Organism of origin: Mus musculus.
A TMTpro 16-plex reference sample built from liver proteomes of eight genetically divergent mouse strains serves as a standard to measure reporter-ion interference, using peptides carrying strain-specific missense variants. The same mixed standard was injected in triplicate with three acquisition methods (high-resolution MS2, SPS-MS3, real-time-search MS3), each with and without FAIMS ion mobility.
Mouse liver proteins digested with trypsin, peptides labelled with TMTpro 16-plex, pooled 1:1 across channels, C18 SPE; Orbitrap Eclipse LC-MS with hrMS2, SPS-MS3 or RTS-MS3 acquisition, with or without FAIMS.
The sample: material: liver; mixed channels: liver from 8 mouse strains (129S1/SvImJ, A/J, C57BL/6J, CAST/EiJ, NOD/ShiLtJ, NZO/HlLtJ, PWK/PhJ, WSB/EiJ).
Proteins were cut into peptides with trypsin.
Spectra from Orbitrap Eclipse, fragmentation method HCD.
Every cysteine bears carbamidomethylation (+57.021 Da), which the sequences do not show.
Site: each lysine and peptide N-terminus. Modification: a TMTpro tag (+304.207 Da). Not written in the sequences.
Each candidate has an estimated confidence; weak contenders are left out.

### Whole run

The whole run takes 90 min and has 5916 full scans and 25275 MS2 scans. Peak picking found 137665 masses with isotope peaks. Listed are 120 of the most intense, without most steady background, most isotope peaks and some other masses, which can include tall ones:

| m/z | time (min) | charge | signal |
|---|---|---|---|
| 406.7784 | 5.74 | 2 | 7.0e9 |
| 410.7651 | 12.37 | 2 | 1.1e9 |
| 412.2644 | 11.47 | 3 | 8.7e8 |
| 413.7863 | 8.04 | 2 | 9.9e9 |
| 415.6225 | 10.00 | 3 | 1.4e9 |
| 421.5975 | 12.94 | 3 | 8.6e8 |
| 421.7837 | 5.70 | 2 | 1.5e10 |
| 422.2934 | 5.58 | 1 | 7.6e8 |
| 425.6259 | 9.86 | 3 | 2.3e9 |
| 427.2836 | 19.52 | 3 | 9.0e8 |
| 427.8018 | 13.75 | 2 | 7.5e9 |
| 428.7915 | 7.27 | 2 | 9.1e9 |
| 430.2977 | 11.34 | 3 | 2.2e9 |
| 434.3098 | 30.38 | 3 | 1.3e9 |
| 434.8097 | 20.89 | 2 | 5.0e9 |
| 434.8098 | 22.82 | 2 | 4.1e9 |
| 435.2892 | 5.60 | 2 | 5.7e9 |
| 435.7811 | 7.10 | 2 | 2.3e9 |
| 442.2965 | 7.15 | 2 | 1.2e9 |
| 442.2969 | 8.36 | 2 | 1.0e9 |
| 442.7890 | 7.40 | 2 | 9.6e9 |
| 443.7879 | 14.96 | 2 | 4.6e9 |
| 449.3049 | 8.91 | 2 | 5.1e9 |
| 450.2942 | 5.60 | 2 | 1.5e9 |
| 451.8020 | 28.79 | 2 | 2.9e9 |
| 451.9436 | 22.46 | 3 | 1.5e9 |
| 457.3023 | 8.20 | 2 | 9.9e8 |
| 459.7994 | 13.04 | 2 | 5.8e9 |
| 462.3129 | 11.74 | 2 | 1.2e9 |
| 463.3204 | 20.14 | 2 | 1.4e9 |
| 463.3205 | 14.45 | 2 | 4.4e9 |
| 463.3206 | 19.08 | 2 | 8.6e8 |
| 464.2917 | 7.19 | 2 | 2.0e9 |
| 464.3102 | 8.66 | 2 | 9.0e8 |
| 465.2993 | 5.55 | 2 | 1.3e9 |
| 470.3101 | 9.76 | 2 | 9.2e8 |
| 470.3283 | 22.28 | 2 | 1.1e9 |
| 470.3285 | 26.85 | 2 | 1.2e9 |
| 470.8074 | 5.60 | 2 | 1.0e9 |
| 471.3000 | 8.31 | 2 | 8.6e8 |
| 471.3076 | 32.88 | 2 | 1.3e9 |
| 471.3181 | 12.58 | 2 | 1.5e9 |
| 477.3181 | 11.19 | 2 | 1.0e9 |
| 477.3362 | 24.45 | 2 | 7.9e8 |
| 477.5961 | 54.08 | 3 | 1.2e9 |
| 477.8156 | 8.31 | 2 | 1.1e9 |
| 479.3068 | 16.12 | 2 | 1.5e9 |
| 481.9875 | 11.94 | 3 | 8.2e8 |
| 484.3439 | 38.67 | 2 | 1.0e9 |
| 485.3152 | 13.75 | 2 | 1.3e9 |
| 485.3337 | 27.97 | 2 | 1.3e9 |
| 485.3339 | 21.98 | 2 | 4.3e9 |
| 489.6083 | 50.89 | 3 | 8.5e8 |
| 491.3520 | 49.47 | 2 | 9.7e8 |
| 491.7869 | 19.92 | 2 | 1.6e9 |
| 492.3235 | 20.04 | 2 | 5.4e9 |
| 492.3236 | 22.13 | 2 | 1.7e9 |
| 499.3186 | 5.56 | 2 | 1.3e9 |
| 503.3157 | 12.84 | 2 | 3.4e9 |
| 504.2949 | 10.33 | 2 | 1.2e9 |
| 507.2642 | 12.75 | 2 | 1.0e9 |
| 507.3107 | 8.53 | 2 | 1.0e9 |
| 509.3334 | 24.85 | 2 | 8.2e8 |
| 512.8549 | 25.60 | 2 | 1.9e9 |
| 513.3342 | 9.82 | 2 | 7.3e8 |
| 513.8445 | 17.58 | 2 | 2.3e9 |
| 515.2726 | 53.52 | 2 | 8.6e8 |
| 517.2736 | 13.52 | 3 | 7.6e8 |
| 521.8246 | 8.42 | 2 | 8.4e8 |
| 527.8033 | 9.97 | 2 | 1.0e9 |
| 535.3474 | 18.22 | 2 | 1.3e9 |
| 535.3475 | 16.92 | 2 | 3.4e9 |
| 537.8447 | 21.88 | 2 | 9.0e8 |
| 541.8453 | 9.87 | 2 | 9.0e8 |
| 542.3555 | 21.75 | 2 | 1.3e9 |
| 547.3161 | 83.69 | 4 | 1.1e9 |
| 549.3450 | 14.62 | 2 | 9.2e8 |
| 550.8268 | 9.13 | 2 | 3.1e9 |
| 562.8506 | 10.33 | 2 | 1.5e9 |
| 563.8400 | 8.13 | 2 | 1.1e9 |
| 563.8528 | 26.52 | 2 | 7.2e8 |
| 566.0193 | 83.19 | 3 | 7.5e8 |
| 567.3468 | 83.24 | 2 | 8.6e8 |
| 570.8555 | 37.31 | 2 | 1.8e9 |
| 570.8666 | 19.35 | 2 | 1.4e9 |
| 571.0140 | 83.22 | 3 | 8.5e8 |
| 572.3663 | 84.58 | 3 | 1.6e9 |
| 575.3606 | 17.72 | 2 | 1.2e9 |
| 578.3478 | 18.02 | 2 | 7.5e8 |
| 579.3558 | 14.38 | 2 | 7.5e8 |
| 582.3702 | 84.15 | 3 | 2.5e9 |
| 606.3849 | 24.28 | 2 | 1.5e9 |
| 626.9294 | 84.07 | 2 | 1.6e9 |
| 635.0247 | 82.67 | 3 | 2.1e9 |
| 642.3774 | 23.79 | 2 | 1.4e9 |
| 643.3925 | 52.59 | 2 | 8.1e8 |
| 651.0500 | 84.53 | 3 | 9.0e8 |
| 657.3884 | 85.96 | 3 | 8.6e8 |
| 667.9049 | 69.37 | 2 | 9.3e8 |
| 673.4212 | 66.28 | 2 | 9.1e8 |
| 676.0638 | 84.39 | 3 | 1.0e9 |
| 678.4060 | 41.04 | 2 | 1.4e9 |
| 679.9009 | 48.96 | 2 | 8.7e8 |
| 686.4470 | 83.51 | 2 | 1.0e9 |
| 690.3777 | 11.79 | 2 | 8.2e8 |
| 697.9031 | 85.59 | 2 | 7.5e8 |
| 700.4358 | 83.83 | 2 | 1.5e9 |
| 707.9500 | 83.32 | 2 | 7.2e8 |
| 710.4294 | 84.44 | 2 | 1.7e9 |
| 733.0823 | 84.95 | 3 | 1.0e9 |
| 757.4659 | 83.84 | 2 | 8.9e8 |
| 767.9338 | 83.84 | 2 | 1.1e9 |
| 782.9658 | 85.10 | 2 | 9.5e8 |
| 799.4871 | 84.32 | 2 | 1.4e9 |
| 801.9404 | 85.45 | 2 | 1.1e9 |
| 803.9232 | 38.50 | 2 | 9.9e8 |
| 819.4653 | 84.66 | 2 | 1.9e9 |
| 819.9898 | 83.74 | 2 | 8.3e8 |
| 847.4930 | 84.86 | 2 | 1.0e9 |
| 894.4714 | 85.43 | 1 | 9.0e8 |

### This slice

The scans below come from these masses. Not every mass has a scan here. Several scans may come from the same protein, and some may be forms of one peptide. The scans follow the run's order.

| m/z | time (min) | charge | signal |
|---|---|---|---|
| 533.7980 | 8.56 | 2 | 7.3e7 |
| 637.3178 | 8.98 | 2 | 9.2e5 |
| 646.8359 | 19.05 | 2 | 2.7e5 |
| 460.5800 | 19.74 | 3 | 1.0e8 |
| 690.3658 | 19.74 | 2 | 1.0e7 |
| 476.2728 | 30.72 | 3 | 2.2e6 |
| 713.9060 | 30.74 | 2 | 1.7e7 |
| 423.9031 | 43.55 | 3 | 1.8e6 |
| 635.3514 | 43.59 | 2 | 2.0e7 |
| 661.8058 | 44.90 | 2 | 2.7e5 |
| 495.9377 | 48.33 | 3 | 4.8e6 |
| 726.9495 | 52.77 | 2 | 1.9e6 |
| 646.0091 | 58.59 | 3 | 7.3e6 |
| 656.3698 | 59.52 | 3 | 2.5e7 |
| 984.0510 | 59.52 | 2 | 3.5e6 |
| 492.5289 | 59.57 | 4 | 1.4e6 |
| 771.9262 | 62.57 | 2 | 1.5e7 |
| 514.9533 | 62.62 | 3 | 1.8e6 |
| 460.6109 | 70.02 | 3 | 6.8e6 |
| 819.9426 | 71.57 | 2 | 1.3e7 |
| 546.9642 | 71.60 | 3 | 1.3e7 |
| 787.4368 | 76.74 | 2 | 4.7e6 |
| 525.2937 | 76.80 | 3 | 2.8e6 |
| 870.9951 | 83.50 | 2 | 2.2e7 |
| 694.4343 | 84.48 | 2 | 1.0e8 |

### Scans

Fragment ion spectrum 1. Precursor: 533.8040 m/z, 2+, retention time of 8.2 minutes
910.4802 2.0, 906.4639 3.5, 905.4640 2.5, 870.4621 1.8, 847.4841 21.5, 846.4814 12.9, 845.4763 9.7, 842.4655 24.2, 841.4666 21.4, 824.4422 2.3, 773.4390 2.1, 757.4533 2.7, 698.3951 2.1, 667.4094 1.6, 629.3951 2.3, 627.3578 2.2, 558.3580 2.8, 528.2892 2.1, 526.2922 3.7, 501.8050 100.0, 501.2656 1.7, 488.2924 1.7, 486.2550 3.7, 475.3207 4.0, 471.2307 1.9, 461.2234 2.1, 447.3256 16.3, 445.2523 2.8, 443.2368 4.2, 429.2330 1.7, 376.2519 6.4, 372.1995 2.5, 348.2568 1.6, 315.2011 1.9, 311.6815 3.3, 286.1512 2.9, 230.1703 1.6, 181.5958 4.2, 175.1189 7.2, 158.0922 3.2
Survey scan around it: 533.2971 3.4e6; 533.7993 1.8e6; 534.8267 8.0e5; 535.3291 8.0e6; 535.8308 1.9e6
Fragment matches: 175.12 -> y1; 445.25 -> y5; 376.25 -> b1; 475.32 -> b2; 158.09 -> y1-NH3; 286.15 -> y3-NH3; 528.29 -> y6-CH4SO; 627.36 -> y7-CH4SO; 558.36 -> b3-CH4SO; 629.40 -> b4-CH4SO; 757.45 -> b6-CH4SO; 348.26 -> a1; 447.33 -> a2; 501.81 -> p-CH4SO^2
Interpretation: AVM[Oxidation]AAGAR [0.90]

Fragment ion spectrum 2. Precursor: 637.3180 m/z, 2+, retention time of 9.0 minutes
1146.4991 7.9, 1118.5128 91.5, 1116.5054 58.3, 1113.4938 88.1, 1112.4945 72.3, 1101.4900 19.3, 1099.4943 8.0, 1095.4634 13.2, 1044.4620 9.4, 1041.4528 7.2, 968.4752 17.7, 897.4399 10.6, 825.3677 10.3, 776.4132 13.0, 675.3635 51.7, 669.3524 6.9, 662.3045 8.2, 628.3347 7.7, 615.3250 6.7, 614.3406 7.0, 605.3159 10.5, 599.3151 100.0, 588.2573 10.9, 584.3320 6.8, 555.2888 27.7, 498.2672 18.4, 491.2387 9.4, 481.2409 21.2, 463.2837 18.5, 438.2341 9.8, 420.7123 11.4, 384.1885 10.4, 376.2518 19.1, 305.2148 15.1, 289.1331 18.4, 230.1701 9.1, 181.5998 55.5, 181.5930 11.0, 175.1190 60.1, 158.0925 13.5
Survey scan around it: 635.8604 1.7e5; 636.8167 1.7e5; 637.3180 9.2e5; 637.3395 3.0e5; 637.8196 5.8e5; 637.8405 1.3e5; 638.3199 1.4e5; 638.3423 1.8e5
Fragment matches: 175.12 -> y1; 491.24 -> y5; 662.30 -> y7; 825.37 -> y8; 669.35 -> b4; 897.44 -> b7; 968.48 -> b8; 158.09 -> y1-NH3; 289.13 -> y2-NH3; 588.26 -> y6-NH3; 584.33 -> a3; 305.21 -> cleaved tag
Interpretation: GSYGNGGAMR [0.99]

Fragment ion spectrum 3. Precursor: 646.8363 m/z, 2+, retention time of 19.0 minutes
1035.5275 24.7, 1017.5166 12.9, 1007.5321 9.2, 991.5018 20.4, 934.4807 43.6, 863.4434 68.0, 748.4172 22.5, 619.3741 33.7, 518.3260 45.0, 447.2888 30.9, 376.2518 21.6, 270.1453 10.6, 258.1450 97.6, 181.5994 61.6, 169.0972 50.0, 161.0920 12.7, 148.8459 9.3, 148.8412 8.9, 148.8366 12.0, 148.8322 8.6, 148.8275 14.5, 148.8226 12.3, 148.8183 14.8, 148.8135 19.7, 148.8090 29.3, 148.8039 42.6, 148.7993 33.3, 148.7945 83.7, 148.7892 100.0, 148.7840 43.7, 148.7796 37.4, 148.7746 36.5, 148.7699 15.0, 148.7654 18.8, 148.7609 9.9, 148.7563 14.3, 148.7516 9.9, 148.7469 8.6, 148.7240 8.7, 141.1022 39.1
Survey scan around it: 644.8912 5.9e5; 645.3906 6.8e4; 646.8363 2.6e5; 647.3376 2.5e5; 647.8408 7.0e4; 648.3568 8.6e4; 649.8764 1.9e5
Fragment matches: 161.09 -> y2; 258.15 -> y3; 376.25 -> b1; 447.29 -> b2; 518.33 -> b3; 619.37 -> b4; 748.42 -> b5; 863.44 -> b6; 934.48 -> b7; 1035.53 -> b8; 1017.52 -> b8-H2O; 1007.53 -> a8; 270.15 -> internal ATP
Interpretation: AAATEDATPAA [0.99]

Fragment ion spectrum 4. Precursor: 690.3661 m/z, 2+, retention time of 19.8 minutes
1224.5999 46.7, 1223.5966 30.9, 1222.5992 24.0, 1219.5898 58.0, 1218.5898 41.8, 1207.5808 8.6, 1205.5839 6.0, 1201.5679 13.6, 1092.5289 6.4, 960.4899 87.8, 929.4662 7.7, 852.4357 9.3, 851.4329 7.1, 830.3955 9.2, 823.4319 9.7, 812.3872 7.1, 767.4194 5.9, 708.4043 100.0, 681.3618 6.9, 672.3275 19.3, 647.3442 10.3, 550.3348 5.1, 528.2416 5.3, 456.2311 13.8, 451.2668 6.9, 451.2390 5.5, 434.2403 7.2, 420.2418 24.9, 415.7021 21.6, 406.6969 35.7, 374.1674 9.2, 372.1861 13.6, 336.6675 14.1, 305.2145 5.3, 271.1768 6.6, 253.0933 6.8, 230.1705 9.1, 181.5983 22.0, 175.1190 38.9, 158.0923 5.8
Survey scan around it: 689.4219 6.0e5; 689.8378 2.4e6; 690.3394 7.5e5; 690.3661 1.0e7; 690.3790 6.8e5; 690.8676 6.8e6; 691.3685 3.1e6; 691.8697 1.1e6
Fragment matches: 175.12 -> y1; 451.27 -> y3; 550.33 -> y4; 708.40 -> y6; 823.43 -> y7; 960.49 -> y8; 420.24 -> b1; 672.33 -> b3; 372.19 -> b4^2; 830.40 -> b5; 415.70 -> b5^2; 929.47 -> b6; 1092.53 -> b7; 158.09 -> y1-NH3; 271.18 -> y2-NH3; 434.24 -> y3-NH3; 812.39 -> b5-H2O; 406.70 -> b5-H2O^2; 456.23 -> b6-H2O^2; 681.36 -> p-H2O^2; 253.09 -> internal HD; 305.21 -> cleaved tag
Interpretation: DHDASVYLR [0.99]

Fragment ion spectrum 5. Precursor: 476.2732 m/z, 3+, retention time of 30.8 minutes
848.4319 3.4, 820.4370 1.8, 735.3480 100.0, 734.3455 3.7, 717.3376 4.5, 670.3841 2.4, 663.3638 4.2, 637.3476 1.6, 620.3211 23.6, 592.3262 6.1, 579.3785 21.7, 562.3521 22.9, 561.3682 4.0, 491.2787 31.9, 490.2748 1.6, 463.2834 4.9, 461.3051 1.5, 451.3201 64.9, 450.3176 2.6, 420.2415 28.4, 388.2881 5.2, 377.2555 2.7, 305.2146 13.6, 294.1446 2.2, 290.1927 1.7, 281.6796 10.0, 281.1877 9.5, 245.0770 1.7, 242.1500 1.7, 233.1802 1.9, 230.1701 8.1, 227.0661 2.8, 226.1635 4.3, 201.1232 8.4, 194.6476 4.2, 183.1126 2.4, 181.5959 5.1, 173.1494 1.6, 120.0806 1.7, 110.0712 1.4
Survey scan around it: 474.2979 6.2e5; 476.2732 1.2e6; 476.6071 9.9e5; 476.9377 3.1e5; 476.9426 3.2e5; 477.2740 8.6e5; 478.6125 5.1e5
Fragment matches: 451.32 -> y1; 226.16 -> y1^2; 579.38 -> y2; 290.19 -> y2^2; 420.24 -> b1; 491.28 -> b2; 620.32 -> b3; 735.35 -> b4; 848.43 -> b5; 561.37 -> y2-H2O; 562.35 -> y2-NH3; 281.68 -> y2-NH3^2; 717.34 -> b4-H2O; 463.28 -> a2; 592.33 -> a3; 820.44 -> a5; 227.07 -> internal ED-H2O; 242.15 -> internal LQ; 245.08 -> internal ED; 305.21 -> cleaved tag
Interpretation: DAEDLQK [0.99]

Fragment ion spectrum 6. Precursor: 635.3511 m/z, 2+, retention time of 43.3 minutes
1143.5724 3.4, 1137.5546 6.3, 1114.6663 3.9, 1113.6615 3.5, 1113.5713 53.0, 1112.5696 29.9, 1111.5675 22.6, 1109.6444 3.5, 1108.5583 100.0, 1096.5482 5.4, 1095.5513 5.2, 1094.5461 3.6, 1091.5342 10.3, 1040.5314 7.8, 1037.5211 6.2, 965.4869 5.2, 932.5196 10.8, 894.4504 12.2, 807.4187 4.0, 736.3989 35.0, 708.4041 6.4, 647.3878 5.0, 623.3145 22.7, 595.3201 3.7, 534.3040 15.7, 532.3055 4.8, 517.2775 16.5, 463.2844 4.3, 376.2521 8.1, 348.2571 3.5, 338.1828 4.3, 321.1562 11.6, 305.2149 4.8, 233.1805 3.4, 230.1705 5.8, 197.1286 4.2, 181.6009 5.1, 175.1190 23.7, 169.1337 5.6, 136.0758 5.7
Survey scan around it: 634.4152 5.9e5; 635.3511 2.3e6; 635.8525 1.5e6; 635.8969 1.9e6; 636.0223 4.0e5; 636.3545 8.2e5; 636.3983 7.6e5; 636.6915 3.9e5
Fragment matches: 175.12 -> y1; 338.18 -> y2; 534.30 -> y4; 647.39 -> y5; 807.42 -> y6; 894.45 -> y7; 376.25 -> b1; 463.28 -> b2; 623.31 -> b3; 736.40 -> b4; 932.52 -> b6; 321.16 -> y2-NH3; 517.28 -> y4-NH3; 348.26 -> a1; 595.32 -> a3; 708.40 -> a4; 136.08 -> imm Y; 305.21 -> cleaved tag
Interpretation: ASCLPVYR [0.99]

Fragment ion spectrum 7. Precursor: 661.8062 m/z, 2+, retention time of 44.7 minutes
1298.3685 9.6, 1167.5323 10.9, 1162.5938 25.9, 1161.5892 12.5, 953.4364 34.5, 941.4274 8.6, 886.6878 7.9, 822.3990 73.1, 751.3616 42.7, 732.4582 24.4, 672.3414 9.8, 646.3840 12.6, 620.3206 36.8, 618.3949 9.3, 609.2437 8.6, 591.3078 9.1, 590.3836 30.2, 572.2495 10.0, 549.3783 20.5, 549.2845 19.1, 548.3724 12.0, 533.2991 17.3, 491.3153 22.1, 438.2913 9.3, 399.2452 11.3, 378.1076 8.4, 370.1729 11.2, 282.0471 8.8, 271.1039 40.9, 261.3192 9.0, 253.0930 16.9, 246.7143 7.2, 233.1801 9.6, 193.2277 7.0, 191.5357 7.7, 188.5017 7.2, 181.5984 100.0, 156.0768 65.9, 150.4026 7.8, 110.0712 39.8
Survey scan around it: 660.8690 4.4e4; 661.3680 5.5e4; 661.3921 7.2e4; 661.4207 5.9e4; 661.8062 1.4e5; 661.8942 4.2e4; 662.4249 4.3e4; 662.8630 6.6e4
Fragment matches: 156.08 -> y1; 271.10 -> y2; 370.17 -> y3; 572.25 -> y5; 549.28 -> b2; 620.32 -> b3; 751.36 -> b4; 822.40 -> b5; 953.44 -> b6; 1167.53 -> b8; 253.09 -> y2-H2O; 110.07 -> imm H
Interpretation: EDAMAMVDH [0.99]

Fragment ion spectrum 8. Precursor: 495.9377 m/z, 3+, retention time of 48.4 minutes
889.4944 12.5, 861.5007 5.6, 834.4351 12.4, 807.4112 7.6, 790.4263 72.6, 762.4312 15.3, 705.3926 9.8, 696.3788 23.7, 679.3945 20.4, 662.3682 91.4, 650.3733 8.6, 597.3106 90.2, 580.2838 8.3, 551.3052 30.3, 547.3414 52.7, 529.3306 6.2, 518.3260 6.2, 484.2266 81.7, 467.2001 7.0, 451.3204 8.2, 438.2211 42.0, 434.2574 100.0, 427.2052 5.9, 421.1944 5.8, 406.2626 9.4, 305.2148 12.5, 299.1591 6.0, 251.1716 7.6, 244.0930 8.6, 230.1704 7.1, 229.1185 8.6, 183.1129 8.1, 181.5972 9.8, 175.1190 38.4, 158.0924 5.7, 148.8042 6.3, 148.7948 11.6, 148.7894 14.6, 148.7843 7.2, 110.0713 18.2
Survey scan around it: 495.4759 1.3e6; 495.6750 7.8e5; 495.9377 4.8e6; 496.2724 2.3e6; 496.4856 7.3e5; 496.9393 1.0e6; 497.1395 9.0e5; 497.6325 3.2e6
Fragment matches: 175.12 -> y1; 427.21 -> y3; 484.23 -> y4; 597.31 -> y5; 299.16 -> y5^2; 696.38 -> y6; 434.26 -> b1; 547.34 -> b2; 662.37 -> b3; 790.43 -> b4; 889.49 -> b5; 158.09 -> y1-NH3; 467.20 -> y4-NH3; 580.28 -> y5-NH3; 807.41 -> y7-NH3; 529.33 -> b2-H2O; 406.26 -> a1; 762.43 -> a4; 861.50 -> a5; 229.12 -> internal ID; 244.09 -> internal DQ; 110.07 -> imm H; 305.21 -> cleaved tag
Interpretation: EIDQVIGS[Formyl]HR [0.90]

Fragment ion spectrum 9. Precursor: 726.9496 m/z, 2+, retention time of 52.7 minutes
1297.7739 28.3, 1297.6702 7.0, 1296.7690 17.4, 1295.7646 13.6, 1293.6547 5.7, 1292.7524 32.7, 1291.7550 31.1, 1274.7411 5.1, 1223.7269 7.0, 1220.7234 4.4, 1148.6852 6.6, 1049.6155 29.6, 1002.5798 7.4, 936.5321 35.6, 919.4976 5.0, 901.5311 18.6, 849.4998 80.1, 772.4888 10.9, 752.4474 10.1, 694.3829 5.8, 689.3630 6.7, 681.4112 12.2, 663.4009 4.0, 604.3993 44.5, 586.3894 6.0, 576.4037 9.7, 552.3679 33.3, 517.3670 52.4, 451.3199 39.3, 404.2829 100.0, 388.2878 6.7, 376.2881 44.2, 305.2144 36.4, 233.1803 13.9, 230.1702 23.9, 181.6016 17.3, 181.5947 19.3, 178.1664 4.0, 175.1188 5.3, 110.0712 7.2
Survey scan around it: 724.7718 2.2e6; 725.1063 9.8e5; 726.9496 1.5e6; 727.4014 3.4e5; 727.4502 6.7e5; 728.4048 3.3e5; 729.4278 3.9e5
Fragment matches: 451.32 -> y1; 552.37 -> y2; 681.41 -> y3; 752.45 -> y4; 849.50 -> y5; 936.53 -> y6; 1049.62 -> y7; 404.28 -> b1; 517.37 -> b2; 604.40 -> b3; 772.49 -> b5; 901.53 -> b6; 1002.58 -> b7; 663.40 -> y3-H2O; 919.50 -> y6-NH3; 586.39 -> b3-H2O; 376.29 -> a1; 576.40 -> a3; 305.21 -> cleaved tag
Interpretation: VLSPAETK [0.99]

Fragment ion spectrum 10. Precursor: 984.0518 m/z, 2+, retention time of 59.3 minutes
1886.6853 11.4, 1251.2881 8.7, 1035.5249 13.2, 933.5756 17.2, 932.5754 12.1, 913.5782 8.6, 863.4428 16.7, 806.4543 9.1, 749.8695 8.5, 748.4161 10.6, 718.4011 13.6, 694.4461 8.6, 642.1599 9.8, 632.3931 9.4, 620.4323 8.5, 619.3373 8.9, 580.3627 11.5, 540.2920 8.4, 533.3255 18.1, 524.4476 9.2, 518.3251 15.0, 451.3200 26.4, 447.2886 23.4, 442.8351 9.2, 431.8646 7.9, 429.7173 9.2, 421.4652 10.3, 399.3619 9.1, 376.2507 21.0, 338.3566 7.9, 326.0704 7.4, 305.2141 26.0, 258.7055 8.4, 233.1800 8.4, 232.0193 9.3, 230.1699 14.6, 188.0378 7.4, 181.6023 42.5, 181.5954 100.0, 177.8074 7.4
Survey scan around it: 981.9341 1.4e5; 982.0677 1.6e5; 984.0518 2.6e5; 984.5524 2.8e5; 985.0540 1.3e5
Compared with scan 3, the neutral mass is about 674.43 Da heavier. The peaks in common include scan 3's b1, b2, b3, b5, b6 and b8. Shifted by that mass: scan 3's y3 to 932.58 (y6 here).
Fragment matches: 451.32 -> y1; 580.36 -> y2; 932.58 -> y6; 376.25 -> b1; 447.29 -> b2; 518.33 -> b3; 748.42 -> b5; 863.44 -> b6; 1035.52 -> b8; 305.21 -> cleaved tag
Interpretation: AAATEDATPAALEK [0.99]

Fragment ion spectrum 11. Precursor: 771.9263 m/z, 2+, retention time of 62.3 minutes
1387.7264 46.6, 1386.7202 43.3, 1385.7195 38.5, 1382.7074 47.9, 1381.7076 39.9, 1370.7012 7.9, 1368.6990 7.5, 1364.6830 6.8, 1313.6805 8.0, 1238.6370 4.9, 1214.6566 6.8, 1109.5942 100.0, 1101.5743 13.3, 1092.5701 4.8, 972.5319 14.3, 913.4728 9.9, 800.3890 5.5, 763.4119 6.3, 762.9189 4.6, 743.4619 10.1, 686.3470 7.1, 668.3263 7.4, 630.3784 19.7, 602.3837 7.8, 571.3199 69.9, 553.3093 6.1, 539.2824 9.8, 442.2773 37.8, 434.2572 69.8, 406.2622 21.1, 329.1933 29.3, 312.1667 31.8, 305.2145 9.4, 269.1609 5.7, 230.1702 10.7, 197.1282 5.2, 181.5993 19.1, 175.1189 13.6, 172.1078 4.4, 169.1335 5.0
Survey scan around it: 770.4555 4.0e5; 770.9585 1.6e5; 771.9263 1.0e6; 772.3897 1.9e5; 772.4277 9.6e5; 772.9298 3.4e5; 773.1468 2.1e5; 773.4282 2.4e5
Fragment matches: 175.12 -> y1; 329.19 -> y3; 442.28 -> y4; 571.32 -> y5; 686.35 -> y6; 800.39 -> y7; 913.47 -> y8; 1109.59 -> y10; 434.26 -> b1; 630.38 -> b3; 743.46 -> b4; 972.53 -> b6; 1101.57 -> b7; 1214.66 -> b8; 312.17 -> y3-NH3; 553.31 -> y5-H2O; 1092.57 -> y10-NH3; 406.26 -> a1; 602.38 -> a3; 762.92 -> p-H2O^2; 763.41 -> p-NH3^2; 169.13 -> internal PV-CO; 197.13 -> internal PV; 539.28 -> internal PVLND; 668.33 -> internal PVLNDE; 305.21 -> cleaved tag
Interpretation: EPVLNDELPGR [0.99]

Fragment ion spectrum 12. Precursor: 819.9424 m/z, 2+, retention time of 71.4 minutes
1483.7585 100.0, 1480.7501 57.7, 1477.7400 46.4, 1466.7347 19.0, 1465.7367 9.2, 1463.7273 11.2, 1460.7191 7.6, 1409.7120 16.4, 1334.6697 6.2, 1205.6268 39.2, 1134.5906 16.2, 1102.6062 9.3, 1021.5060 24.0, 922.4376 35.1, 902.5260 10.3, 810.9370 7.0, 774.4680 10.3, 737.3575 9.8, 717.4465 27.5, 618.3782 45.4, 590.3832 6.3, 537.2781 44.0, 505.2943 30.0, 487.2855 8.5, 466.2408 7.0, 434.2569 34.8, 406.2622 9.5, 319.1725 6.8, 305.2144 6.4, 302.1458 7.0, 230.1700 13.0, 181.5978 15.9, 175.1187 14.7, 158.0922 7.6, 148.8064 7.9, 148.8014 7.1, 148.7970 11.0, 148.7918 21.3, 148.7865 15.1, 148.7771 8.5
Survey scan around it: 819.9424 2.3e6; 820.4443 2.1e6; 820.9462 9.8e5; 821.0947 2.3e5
Fragment matches: 175.12 -> y1; 319.17 -> y3; 466.24 -> y4; 537.28 -> y5; 737.36 -> y7; 922.44 -> y9; 1021.51 -> y10; 1134.59 -> y11; 1205.63 -> y12; 434.26 -> b1; 505.29 -> b2; 618.38 -> b3; 717.45 -> b4; 774.47 -> b5; 902.53 -> b6; 1102.61 -> b8; 158.09 -> y1-NH3; 302.15 -> y3-NH3; 487.29 -> b2-H2O; 406.26 -> a1; 590.38 -> a3; 810.94 -> p-H2O^2; 305.21 -> cleaved tag
Interpretation: EALVGQAEAFSGR [0.99]

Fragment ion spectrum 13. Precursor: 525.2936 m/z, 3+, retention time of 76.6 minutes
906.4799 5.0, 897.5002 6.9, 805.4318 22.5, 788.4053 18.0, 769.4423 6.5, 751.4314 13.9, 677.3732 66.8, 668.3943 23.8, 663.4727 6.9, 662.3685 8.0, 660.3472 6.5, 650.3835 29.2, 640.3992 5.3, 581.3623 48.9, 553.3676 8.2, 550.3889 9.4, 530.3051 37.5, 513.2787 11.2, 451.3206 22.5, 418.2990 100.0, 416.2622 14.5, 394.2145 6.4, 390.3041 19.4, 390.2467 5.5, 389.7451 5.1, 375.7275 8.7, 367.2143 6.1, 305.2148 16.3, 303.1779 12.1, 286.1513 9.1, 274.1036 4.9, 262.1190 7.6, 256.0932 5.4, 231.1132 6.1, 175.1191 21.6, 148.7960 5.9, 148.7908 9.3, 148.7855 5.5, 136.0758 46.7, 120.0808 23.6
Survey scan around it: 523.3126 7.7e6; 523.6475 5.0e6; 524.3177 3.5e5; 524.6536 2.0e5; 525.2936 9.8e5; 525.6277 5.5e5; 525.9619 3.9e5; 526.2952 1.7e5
Fragment matches: 175.12 -> y1; 303.18 -> y2; 416.26 -> y3; 530.31 -> y4; 677.37 -> y5; 805.43 -> y6; 906.48 -> y7; 418.30 -> b1; 581.36 -> b2; 668.39 -> b3; 769.44 -> b4; 897.50 -> b5; 286.15 -> y2-NH3; 513.28 -> y4-NH3; 660.35 -> y5-NH3; 788.41 -> y6-NH3; 650.38 -> b3-H2O; 751.43 -> b4-H2O; 390.30 -> a1; 553.37 -> a2; 640.40 -> a3; 262.12 -> internal FN; 120.08 -> imm F; 136.08 -> imm Y; 305.21 -> cleaved tag
Interpretation: LYSTQFNLQR [0.99]

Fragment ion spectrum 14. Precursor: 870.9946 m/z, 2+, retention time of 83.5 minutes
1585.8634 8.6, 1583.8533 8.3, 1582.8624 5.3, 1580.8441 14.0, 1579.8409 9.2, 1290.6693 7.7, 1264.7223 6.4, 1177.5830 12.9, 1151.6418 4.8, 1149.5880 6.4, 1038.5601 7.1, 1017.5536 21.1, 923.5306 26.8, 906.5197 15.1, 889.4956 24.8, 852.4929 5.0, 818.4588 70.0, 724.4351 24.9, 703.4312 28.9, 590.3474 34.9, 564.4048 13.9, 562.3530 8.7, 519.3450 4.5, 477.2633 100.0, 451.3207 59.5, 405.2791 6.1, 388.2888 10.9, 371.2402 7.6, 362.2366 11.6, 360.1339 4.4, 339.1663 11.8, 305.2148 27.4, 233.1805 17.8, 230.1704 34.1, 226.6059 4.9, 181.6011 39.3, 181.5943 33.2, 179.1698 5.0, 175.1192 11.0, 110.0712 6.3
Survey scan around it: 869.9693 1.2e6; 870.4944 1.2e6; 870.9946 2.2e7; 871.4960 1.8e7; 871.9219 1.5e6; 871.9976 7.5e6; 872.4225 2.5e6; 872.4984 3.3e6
Fragment matches: 451.32 -> y1; 564.40 -> y2; 724.44 -> y3; 852.49 -> y4; 923.53 -> y5; 1038.56 -> y6; 1151.64 -> y7; 1264.72 -> y8; 362.24 -> b1; 477.26 -> b2; 590.35 -> b3; 703.43 -> b4; 818.46 -> b5; 889.50 -> b6; 1017.55 -> b7; 1177.58 -> b8; 1290.67 -> b9; 562.35 -> a3; 1149.59 -> a8; 360.13 -> internal AQC; 305.21 -> cleaved tag
Interpretation: GDILDAQCLK [0.99]

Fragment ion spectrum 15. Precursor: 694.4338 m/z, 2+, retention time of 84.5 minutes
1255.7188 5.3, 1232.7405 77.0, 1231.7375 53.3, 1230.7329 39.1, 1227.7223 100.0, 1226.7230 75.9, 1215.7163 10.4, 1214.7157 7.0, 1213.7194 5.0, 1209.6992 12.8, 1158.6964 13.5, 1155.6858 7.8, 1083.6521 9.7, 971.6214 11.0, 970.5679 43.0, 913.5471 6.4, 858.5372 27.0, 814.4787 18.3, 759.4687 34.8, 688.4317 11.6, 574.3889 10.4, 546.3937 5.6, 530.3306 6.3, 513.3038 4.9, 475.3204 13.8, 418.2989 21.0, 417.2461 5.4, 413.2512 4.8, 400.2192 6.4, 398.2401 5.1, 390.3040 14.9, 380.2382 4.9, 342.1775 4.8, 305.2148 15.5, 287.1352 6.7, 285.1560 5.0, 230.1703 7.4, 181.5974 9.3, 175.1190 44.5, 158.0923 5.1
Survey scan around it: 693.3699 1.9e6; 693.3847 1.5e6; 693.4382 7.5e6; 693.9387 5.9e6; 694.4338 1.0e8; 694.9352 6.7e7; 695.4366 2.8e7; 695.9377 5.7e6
Fragment matches: 175.12 -> y1; 417.25 -> y3; 530.33 -> y4; 814.48 -> y8; 913.55 -> y9; 970.57 -> y10; 418.30 -> b1; 475.32 -> b2; 574.39 -> b3; 688.43 -> b5; 759.47 -> b6; 858.54 -> b7; 971.62 -> b8; 158.09 -> y1-NH3; 287.14 -> y2-NH3; 400.22 -> y3-NH3; 513.30 -> y4-NH3; 390.30 -> a1; 546.39 -> a3; 285.16 -> internal VGGA; 305.21 -> cleaved tag
Interpretation: LGVGGAVLLER [0.99]

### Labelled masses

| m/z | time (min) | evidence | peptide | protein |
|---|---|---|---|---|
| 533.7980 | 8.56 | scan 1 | AVM[Oxidation]AAGAR | Sardh |
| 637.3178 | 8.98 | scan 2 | GSYGNGGAMR | Adprs |
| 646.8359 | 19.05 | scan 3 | AAATEDATPAA | Slc10a1 |
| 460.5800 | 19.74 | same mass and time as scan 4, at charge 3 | DHDASVYLR | Sardh |
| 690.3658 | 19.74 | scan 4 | DHDASVYLR | Sardh |
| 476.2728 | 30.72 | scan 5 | DAEDLQK | Apoe |
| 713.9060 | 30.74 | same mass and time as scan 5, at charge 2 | DAEDLQK | Apoe |
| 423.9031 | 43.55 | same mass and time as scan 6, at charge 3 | ASCLPVYR | Sardh |
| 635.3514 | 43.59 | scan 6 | ASCLPVYR | Sardh |
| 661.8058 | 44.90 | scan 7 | EDAMAMVDH | Matr3 |
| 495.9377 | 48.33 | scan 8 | EIDQVIGS[Formyl]HR | Cyp2b10 (or a close relative) |
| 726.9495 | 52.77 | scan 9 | VLSPAETK | Sardh |
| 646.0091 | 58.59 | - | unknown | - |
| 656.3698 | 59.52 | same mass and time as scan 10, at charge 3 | AAATEDATPAALEK | Slc10a1 |
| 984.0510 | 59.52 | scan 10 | AAATEDATPAALEK | Slc10a1 |
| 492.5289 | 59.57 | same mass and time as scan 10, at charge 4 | AAATEDATPAALEK | Slc10a1 |
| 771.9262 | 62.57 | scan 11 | EPVLNDELPGR | Fmo1 |
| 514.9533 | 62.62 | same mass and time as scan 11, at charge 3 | EPVLNDELPGR | Fmo1 |
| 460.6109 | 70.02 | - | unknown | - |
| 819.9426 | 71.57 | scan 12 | EALVGQAEAFSGR | Cyp2b10 |
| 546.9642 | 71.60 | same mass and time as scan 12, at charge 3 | EALVGQAEAFSGR | Cyp2b10 |
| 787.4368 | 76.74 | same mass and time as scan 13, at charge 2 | LYSTQFNLQR | Fmo1 |
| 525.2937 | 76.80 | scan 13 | LYSTQFNLQR | Fmo1 |
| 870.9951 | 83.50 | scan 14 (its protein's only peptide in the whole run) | GDILDAQCLK | Hsd3b5 (or a close relative) (rests on one peptide) |
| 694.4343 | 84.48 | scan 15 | LGVGGAVLLER | Sardh |

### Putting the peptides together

- Scans 1, 4, 6, 9 and 15: 5 peptides of Sarcosine dehydrogenase, mitochondrial (Sardh, Q99LB7). These scans cover residues 89-99, 182-189, 313-321 and 743-758 of its 919 residues.
- Scans 3 and 10: 2 peptides of Hepatic sodium/bile acid cotransporter (Slc10a1, O08705). These scans cover residues 323-336 of its 362 residues.
- Scans 8 and 12: 2 peptides of Cytochrome P450 2B10 (Cyp2b10, P12791). These scans cover residues 86-98 and 327-336 of its 500 residues. 1 of the peptides could also come from a close relative.
- Scans 11 and 13: 2 peptides of Flavin-containing monooxygenase 1 (Fmo1, P50285). These scans cover residues 93-102 and 281-291 of its 532 residues.